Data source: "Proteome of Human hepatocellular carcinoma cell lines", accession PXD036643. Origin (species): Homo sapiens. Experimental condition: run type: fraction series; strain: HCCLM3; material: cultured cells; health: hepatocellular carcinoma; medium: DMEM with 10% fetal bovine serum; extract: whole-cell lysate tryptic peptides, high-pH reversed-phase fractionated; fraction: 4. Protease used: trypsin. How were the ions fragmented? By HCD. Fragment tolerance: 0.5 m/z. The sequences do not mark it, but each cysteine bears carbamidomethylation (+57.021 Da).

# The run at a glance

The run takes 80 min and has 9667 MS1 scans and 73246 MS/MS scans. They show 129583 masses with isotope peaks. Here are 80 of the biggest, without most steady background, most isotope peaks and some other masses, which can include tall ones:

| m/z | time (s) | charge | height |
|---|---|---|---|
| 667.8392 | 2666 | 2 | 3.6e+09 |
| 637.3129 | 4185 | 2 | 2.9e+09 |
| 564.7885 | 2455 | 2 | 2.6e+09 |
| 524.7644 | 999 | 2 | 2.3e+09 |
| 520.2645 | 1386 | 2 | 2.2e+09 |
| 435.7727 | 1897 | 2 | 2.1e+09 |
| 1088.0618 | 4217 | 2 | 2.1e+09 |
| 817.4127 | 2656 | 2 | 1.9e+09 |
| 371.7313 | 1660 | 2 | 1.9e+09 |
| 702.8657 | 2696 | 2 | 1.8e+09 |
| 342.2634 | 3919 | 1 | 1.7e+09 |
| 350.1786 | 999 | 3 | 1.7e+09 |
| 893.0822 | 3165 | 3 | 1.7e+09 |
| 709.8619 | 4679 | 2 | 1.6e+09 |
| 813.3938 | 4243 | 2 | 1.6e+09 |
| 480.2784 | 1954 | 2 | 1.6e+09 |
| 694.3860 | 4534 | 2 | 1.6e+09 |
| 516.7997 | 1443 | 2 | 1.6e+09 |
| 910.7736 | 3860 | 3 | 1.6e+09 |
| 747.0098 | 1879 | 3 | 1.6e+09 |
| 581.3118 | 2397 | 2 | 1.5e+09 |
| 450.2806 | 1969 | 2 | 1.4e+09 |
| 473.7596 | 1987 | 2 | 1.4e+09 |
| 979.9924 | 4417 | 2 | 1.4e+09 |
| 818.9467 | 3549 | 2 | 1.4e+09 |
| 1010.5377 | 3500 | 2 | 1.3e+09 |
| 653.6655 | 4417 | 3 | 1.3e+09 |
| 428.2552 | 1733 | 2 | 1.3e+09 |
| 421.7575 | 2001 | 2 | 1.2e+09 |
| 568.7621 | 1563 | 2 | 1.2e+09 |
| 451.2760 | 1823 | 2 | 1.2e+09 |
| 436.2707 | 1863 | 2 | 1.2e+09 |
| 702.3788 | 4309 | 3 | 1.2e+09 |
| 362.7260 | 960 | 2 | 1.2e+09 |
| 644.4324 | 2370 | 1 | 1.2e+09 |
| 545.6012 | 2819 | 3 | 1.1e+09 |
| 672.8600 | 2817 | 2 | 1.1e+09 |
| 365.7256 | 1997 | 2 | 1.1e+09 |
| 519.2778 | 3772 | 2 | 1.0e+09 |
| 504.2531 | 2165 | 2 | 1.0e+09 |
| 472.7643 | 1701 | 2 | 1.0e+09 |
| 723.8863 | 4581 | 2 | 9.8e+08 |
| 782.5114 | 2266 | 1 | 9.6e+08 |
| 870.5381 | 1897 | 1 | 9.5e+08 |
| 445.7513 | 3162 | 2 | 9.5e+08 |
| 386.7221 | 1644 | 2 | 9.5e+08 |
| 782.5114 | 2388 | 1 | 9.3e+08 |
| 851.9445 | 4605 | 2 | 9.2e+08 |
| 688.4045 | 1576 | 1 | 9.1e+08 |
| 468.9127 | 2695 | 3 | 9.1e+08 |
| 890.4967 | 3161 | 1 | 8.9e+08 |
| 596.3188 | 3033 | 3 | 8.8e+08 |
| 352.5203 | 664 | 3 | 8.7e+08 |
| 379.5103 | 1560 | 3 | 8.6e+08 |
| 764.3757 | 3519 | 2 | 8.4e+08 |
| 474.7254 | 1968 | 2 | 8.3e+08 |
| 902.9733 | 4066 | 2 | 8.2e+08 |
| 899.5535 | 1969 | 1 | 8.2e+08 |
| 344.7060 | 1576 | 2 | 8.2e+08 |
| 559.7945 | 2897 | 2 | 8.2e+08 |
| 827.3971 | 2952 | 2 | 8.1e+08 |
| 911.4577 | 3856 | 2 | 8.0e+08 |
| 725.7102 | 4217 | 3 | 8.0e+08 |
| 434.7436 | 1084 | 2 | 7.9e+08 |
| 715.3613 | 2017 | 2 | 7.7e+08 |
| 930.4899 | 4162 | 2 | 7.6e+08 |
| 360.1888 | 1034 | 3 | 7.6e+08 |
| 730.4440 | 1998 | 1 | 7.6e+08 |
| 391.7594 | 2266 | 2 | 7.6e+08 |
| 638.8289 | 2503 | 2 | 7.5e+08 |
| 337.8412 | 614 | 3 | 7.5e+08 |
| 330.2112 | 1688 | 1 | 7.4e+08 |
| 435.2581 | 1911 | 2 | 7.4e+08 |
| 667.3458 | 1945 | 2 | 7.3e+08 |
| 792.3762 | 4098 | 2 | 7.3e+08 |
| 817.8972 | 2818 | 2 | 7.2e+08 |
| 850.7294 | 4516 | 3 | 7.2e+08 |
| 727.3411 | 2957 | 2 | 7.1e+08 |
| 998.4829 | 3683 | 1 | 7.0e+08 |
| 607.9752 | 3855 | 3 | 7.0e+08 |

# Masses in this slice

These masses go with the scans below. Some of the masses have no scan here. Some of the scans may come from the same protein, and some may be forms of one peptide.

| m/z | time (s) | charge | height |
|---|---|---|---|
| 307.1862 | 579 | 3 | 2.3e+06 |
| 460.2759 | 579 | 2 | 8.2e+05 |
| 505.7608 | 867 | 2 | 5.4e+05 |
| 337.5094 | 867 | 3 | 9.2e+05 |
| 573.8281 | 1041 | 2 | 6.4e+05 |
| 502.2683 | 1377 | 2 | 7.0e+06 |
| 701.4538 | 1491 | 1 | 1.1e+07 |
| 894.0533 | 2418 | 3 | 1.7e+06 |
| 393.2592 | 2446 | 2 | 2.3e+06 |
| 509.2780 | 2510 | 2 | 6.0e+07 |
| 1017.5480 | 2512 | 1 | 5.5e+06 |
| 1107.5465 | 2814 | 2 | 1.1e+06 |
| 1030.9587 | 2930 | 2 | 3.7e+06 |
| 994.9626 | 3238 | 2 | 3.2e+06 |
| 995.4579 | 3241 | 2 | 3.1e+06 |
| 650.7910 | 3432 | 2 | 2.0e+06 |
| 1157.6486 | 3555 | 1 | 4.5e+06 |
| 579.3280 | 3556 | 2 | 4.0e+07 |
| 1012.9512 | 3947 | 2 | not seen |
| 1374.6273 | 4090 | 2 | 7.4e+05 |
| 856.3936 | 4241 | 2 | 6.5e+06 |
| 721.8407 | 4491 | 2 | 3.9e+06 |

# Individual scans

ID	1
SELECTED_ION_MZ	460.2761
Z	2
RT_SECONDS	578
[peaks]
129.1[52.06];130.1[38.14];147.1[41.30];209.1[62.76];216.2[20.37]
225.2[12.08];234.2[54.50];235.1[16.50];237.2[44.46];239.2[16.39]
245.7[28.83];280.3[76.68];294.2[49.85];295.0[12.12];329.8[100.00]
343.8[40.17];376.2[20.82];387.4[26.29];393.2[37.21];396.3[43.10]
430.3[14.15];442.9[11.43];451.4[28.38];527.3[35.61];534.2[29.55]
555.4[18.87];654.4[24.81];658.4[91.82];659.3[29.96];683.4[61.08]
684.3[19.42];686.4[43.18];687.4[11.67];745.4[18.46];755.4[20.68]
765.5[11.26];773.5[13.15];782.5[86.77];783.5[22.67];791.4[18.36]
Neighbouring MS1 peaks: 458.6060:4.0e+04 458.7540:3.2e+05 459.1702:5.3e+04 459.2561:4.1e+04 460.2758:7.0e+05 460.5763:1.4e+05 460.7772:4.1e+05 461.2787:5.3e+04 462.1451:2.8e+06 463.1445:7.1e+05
Plausible peptides:
1) HVRPPVSK, confident
Matched peaks: y1 at 147.1, y2 at 234.2, y4 at 430.3, y5 at 527.3, y6 at 683.4, y7 at 782.5, b2 at 237.2, b3 at 393.2, b4²⁺ at 245.7, b5²⁺ at 294.2, b6 at 686.4, b6²⁺ at 343.8, b7 at 773.5, b7²⁺ at 387.4, y1-H2O at 129.1, y7-NH3 at 765.5, b3-NH3 at 376.2, b7-H2O at 755.4, a2 at 209.1, a7 at 745.4, precursor-H2O²⁺ at 451.4, y6 13C at 684.3, b6 13C at 687.4, y7 13C at 783.5

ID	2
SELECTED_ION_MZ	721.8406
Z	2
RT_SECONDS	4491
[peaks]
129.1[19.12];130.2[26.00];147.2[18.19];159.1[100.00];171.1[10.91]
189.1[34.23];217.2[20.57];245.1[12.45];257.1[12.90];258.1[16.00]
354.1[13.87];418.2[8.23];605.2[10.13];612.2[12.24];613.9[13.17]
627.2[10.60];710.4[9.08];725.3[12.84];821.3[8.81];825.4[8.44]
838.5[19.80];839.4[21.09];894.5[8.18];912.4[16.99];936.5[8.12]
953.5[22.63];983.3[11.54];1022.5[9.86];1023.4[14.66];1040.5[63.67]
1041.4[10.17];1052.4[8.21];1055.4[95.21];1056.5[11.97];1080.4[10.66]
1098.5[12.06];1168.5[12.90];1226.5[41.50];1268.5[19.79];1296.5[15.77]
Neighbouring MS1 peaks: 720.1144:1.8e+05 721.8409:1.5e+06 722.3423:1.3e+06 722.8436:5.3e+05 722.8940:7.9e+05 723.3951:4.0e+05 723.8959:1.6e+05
Plausible peptides: unknown

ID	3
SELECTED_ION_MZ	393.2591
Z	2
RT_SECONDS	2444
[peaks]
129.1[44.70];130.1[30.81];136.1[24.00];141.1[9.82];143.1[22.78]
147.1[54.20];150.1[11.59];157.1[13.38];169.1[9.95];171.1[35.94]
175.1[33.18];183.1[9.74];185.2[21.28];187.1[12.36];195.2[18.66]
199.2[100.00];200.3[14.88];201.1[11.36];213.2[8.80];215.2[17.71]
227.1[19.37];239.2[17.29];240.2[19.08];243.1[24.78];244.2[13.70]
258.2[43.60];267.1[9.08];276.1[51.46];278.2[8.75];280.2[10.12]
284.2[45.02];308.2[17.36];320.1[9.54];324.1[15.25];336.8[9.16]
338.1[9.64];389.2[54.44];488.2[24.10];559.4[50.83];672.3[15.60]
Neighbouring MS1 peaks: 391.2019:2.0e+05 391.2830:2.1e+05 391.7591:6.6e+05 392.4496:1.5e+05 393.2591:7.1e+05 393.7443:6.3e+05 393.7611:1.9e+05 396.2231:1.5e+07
Plausible peptides:
1) LIAVLEK, tentative
2) LLAVLEK, tentative
I/L variants: identical fragment masses.
Matched peaks, taking the likeliest candidate: y1 at 147.1, y2 at 276.1, y3 at 389.2, y4 at 488.2, y5 at 559.4, y6 at 672.3, y6²⁺ at 336.8, b2 at 227.1, y1-H2O at 129.1, a2 at 199.2, b3-H2O or y5²⁺ at 280.2

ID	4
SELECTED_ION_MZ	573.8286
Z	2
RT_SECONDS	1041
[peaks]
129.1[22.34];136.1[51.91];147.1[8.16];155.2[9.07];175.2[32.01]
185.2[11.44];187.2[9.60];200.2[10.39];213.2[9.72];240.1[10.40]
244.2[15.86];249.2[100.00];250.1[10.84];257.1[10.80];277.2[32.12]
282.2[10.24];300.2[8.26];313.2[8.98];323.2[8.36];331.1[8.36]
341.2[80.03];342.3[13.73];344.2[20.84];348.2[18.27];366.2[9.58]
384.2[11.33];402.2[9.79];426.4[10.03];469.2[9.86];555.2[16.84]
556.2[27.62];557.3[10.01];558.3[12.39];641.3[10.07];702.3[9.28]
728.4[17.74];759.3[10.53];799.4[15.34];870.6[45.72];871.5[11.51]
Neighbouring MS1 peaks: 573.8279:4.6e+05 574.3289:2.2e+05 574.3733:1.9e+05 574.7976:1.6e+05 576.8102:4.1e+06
Plausible peptides:
1) YIAASTAKPPK, confident
Matched peaks: y1 at 147.1, y2 at 244.2, y3 at 341.2, y4 at 469.2, y6 at 641.3, y7 at 728.4, y8 at 799.4, y9 at 870.6, b2 at 277.2, b3 at 348.2, y1-H2O at 129.1, y3-H2O at 323.2, a2 at 249.2, y9 13C at 871.5

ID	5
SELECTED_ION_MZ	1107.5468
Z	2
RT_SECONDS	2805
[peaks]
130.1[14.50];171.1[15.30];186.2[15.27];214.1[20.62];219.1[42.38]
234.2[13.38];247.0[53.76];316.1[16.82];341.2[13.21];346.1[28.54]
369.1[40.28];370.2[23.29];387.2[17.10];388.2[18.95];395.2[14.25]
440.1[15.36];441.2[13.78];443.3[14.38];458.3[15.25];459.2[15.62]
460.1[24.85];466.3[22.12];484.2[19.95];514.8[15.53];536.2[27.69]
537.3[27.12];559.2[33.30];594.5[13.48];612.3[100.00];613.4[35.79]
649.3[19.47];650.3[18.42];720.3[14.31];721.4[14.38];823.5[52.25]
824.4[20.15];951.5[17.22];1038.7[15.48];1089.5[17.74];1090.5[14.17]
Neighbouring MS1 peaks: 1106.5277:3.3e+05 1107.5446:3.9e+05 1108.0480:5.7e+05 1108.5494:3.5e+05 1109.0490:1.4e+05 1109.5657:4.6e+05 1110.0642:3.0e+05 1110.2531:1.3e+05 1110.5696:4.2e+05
Plausible peptides:
1) DMVNVCETNLSKPNPPSLAK, fairly confident
Matched peaks: y6 at 612.3, y8 at 823.5, y9 at 951.5, y10 at 1038.7, b2 at 247.0, b3 at 346.1, b4 at 460.1, b5 at 559.2, a2 at 219.1, y6 13C at 613.4, y8 13C at 824.4

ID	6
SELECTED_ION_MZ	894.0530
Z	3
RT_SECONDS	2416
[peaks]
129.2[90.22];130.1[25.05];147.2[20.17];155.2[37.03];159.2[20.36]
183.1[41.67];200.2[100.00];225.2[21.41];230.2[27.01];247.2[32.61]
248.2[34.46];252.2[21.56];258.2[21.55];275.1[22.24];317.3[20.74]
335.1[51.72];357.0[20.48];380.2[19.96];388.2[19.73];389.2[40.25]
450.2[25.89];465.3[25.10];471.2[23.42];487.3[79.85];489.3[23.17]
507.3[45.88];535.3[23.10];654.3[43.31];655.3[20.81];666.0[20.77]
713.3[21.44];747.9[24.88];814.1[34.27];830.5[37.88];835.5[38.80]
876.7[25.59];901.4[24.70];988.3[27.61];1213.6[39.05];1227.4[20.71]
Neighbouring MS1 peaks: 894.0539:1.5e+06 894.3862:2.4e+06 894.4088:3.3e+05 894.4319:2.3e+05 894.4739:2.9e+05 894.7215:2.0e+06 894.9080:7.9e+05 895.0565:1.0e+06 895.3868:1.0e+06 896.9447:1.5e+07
Plausible peptides:
1) NLKDELHHSGWNTCSSCFGDSTK, confident
Matched peaks: y1 at 147.2, y2 at 248.2, y3 at 335.1, y4 at 450.2, y5 at 507.3, y6 at 654.3, y8 at 901.4, y9 at 988.3, y21²⁺ at 1227.4, b4 at 471.2, b6 at 713.3, b6²⁺ at 357.0, y1-H2O at 129.2, y2-H2O at 230.2, y5-H2O at 489.3, a2 at 200.2, y6 13C at 655.3

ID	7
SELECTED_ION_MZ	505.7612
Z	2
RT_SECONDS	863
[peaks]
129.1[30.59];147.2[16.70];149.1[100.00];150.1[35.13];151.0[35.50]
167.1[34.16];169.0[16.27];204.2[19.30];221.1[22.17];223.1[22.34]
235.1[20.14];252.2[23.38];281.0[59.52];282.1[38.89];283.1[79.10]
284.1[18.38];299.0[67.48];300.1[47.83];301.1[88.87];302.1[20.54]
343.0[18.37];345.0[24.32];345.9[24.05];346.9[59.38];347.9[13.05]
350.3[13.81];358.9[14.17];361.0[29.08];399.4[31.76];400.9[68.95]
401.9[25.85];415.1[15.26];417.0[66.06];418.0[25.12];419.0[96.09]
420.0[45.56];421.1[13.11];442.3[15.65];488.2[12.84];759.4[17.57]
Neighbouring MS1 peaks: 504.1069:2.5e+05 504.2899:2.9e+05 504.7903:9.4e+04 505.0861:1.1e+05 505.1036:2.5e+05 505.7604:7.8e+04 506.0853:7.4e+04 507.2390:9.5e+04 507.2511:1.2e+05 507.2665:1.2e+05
Plausible peptides:
1) NHHLASFGK, fairly confident
Matched peaks: y1 at 147.2, y2 at 204.2, y7 at 759.4, b2 at 252.2, y1-H2O at 129.1, b2-NH3 at 235.1, a3 at 361.0

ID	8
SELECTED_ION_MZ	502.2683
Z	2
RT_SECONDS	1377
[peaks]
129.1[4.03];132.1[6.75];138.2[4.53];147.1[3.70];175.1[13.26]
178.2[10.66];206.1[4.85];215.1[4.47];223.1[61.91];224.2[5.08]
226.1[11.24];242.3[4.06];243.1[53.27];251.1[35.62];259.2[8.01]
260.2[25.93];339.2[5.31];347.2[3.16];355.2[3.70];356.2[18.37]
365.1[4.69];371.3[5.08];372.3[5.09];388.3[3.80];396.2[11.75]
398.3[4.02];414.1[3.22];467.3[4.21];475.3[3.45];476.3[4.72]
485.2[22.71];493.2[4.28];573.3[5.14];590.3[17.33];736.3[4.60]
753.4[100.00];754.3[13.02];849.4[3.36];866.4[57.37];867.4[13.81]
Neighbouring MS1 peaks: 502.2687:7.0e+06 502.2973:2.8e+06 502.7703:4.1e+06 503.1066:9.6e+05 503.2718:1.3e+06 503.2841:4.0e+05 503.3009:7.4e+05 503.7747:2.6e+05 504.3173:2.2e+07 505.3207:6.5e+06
Plausible peptides:
1) HLYNSLTR, confident
Matched peaks: y1 at 175.1, y4 at 476.3, y5 at 590.3, y6 at 753.4, y7 at 866.4, b2 at 251.1, b3 at 414.1, y3-H2O at 371.3, y3-NH3 at 372.3, y5-NH3 at 573.3, y6-NH3 at 736.3, y7-NH3 at 849.4, b3-H2O at 396.2, a2 at 223.1, precursor-H2O²⁺ at 493.2, y6 13C at 754.3, y7 13C at 867.4

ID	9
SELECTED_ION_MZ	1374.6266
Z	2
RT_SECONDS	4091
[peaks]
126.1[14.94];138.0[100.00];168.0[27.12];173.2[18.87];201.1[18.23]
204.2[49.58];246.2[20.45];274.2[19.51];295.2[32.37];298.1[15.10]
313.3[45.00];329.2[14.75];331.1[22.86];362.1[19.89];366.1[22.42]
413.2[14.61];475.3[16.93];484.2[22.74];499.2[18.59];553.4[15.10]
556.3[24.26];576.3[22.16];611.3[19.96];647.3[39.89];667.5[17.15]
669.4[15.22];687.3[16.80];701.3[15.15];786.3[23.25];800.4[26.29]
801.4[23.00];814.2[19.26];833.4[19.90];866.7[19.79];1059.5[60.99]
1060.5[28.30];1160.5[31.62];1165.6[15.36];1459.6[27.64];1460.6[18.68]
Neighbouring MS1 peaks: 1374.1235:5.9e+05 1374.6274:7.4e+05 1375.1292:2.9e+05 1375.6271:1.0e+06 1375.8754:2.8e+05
Plausible peptides:
1) SLQPSQWGMLCPSDTPEGEACGLVK selected as M+1, fairly confident
Matched peaks: y2 at 246.2, y5 at 576.3, y6 at 647.3, y8 at 833.4, y10 at 1059.5, y11 at 1160.5, y14 at 1459.6, b2 at 201.1, b3 at 329.2, a2 at 173.2, y10 13C at 1060.5, y14 13C at 1460.6

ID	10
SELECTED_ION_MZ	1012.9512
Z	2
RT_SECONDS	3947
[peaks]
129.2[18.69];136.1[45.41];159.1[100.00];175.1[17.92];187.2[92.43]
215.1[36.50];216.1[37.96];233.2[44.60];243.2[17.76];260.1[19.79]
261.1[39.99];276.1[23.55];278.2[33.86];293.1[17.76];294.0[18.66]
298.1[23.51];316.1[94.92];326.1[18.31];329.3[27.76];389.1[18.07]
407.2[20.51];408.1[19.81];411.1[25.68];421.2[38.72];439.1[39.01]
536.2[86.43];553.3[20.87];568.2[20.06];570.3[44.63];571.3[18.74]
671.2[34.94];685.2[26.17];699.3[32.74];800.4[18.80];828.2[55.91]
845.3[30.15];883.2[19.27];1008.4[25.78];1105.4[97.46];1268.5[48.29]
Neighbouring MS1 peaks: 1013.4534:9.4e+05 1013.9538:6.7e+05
Plausible peptides:
1) SVELTNLYPYCDYEMK, confident
Matched peaks: y2 at 278.2, y3 at 407.2, y4 at 570.3, y5 at 685.2, y6 at 845.3, y7 at 1008.4, y8 at 1105.4, y9 at 1268.5, b2 at 187.2, b3 at 316.1, y1-H2O at 129.2, y2-H2O at 260.1, y2-NH3 at 261.1, y3-H2O at 389.1, b3-H2O at 298.1, a2 at 159.1, y4-NH3 or y8²⁺ at 553.3, immonium Y at 136.1, y4 13C at 571.3

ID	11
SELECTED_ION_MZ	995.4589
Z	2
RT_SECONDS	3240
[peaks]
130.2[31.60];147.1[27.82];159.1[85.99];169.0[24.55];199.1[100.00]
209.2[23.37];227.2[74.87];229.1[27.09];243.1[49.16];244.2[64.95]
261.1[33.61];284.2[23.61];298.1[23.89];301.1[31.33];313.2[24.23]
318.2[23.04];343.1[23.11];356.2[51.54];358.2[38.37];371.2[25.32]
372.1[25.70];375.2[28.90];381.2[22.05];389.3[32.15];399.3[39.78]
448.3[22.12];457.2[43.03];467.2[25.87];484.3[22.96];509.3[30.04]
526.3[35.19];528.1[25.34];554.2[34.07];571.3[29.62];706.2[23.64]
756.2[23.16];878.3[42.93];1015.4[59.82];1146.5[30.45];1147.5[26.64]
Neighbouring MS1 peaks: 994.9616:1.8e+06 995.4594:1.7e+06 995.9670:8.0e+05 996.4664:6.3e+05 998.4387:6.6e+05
Plausible peptides: no reliable match

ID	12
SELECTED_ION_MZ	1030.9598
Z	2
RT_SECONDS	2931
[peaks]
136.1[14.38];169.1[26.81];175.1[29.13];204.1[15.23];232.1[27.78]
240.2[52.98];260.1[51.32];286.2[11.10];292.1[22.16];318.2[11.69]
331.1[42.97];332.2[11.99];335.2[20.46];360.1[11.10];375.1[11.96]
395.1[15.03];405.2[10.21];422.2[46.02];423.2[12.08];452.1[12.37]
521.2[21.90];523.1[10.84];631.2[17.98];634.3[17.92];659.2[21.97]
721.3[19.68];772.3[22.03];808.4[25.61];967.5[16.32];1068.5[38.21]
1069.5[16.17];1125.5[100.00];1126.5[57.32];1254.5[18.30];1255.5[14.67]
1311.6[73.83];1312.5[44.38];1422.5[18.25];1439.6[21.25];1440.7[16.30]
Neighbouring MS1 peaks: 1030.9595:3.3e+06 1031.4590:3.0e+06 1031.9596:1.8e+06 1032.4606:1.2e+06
Plausible peptides:
1) VCAYGAQGEGPYSSLVSCR, confident
Matched peaks: y1 at 175.1, y2 at 335.2, y3 at 422.2, y4 at 521.2, y5 at 634.3, y6 at 721.3, y7 at 808.4, y9 at 1068.5, y10 at 1125.5, y11 at 1254.5, y12 at 1311.6, y13 at 1439.6, b2 at 260.1, b3 at 331.1, y2-NH3 at 318.2, y3-NH3 at 405.2, y13-NH3 at 1422.5, a2 at 232.1, a5 at 523.1, immonium Y at 136.1, y3 13C at 423.2, y9 13C at 1069.5, y10 13C at 1126.5, y11 13C at 1255.5, y12 13C at 1312.5, y13 13C at 1440.7

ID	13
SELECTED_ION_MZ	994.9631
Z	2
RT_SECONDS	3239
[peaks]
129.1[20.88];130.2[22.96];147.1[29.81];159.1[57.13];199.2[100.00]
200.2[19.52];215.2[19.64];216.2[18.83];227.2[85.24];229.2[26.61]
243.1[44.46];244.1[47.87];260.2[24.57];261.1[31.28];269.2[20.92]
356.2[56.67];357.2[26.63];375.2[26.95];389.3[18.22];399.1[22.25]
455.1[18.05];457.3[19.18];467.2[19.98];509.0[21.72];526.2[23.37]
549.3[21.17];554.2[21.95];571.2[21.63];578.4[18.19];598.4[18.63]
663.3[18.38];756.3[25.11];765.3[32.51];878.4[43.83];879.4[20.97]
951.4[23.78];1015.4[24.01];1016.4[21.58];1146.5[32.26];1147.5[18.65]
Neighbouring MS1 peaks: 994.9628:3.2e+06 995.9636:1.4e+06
Plausible peptides:
1) LLEMENIMHSQNCEIK, confident
Matched peaks: y1 at 147.1, y2 at 260.2, y3 at 389.3, y4 at 549.3, y5 at 663.3, y7 at 878.4, y8 at 1015.4, y9 at 1146.5, b2 at 227.2, b3 at 356.2, y1-H2O at 129.1, b5-H2O at 598.4, a2 at 199.2, y7 13C at 879.4, y9 13C at 1147.5

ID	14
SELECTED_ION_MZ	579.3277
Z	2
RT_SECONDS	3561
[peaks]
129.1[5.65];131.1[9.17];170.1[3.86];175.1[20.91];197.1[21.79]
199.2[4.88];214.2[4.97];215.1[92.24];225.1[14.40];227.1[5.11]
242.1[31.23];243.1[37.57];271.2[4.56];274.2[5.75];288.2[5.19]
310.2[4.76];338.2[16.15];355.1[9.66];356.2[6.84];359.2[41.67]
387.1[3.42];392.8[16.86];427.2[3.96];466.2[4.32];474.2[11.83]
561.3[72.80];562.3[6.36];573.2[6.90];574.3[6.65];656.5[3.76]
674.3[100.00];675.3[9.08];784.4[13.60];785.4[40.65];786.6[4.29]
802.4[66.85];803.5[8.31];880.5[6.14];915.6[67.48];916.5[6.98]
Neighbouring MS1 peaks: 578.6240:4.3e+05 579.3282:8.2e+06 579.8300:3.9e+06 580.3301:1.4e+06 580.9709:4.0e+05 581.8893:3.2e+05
Plausible peptides:
1) EILQLSDALR, confident
Matched peaks: y1 at 175.1, y2 at 288.2, y3 at 359.2, y4 at 474.2, y5 at 561.3, y6 at 674.3, y7 at 802.4, y8 at 915.6, b2 at 243.1, b3 at 356.2, y2-NH3 at 271.2, y7-H2O at 784.4, y7-NH3 at 785.4, y7-H2O²⁺ at 392.8, b2-H2O at 225.1, b3-H2O at 338.2, b4-H2O at 466.2, a2 at 215.1, y5 13C at 562.3, y6 13C at 675.3, y7-NH3 13C at 786.6, y7 13C at 803.5, y8 13C at 916.5

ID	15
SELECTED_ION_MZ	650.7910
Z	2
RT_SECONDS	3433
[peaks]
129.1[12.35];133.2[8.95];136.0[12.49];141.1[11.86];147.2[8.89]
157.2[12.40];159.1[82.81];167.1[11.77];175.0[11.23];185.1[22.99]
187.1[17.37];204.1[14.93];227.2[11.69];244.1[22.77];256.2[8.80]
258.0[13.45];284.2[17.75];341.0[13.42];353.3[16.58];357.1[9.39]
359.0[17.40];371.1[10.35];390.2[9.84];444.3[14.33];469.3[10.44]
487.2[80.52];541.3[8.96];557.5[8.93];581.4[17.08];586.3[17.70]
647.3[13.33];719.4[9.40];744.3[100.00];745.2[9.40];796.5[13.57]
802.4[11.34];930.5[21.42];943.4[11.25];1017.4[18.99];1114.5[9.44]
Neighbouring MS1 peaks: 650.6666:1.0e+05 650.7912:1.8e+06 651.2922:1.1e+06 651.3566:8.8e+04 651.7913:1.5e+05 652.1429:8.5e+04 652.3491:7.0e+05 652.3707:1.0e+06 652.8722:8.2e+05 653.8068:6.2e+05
Plausible peptides:
1) GEPSWPCPWGK, confident
Matched peaks: y1 at 147.2, y2 at 204.1, y3 at 390.2, y4 at 487.2, y5 at 647.3, y6 at 744.3, y7 at 930.5, y8 at 1017.4, y9 at 1114.5, b3 at 284.2, b4 at 371.1, y1-H2O at 129.1, y4-H2O at 469.3, b4-H2O at 353.3, a3 at 256.2, b2 or y2-NH3 at 187.1, y6 13C at 745.2

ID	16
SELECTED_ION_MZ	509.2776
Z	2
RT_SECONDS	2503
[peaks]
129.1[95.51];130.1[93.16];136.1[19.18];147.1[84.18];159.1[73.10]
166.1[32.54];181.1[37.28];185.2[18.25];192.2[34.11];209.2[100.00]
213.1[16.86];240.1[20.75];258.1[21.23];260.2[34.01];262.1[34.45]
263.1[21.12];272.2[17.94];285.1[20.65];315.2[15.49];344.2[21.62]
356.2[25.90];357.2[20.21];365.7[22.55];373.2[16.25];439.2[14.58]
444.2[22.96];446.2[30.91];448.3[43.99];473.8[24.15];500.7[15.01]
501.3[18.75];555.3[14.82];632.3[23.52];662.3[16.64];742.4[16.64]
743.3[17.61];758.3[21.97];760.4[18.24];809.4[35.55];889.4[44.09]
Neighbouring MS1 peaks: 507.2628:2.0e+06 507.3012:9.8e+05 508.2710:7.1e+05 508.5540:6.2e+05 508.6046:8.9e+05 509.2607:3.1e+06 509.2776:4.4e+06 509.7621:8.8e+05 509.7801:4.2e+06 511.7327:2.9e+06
Plausible peptides:
1) KEQWWLK, confident
Matched peaks: y1 at 147.1, y2 at 260.2, y3 at 446.2, y4 at 632.3, y5 at 760.4, y6 at 889.4, b2 at 258.1, b5 at 758.3, y1-H2O at 129.1, y5-H2O at 742.4, y5-NH3 at 743.3, b2-H2O at 240.1, b4-NH3 at 555.3, immonium W at 159.1

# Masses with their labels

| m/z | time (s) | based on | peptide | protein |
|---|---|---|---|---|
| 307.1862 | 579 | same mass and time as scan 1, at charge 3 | HVRPPVSK | PFKM |
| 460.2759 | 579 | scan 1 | HVRPPVSK | PFKM |
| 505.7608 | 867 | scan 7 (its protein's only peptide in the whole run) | NHHLASFGK | PEX2 (rests on one peptide) |
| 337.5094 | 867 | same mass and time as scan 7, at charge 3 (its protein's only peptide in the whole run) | NHHLASFGK | PEX2 (rests on one peptide) |
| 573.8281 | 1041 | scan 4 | YIAASTAKPPK | TRMT1L |
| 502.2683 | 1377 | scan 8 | HLYNSLTR | CARS1 |
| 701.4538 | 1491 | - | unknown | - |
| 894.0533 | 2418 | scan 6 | NLKDELHHSGWNTCSSCFGDSTK | SELENBP1 |
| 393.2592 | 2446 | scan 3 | LIAVLEK (I or L uncertain) | TAX1BP1 (or a close relative) |
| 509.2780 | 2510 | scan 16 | KEQWWLK | PFKM (or a close relative) |
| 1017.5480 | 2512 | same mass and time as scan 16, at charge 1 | KEQWWLK | PFKM (or a close relative) |
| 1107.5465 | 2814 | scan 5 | DMVNVCETNLSKPNPPSLAK | PARP4 |
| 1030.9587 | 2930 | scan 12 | VCAYGAQGEGPYSSLVSCR | ITGB4 |
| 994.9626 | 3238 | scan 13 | LLEMENIMHSQNCEIK | RB1CC1 |
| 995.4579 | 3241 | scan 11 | unknown | - |
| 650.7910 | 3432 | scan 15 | GEPSWPCPWGK | CARS1 |
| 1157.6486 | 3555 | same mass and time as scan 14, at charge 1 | EILQLSDALR | CARS1 |
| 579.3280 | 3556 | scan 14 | EILQLSDALR | CARS1 |
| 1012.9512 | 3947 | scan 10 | SVELTNLYPYCDYEMK | ITGB4 |
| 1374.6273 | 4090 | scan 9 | SLQPSQWGMLCPSDTPEGEACGLVK selected as M+1 | POLR3B |
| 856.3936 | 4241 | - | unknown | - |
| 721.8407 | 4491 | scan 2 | unknown | - |

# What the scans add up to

- Scans 1 and 16: 2 peptides of ATP-dependent 6-phosphofructokinase, muscle type (PFKM, P08237). These scans cover residues 390-397 and 738-744 of its 780 residues. 1 of the peptides could also come from a close relative.
- Scans 8, 14 and 15: 3 peptides of Cysteine--tRNA ligase, cytoplasmic (CARS1, P49589). These scans cover residues 30-37, 329-339 and 609-618 of its 748 residues.
- Scans 10 and 12: 2 peptides of Integrin beta-4 (ITGB4, P16144). These scans cover residues 1180-1214 of its 1822 residues.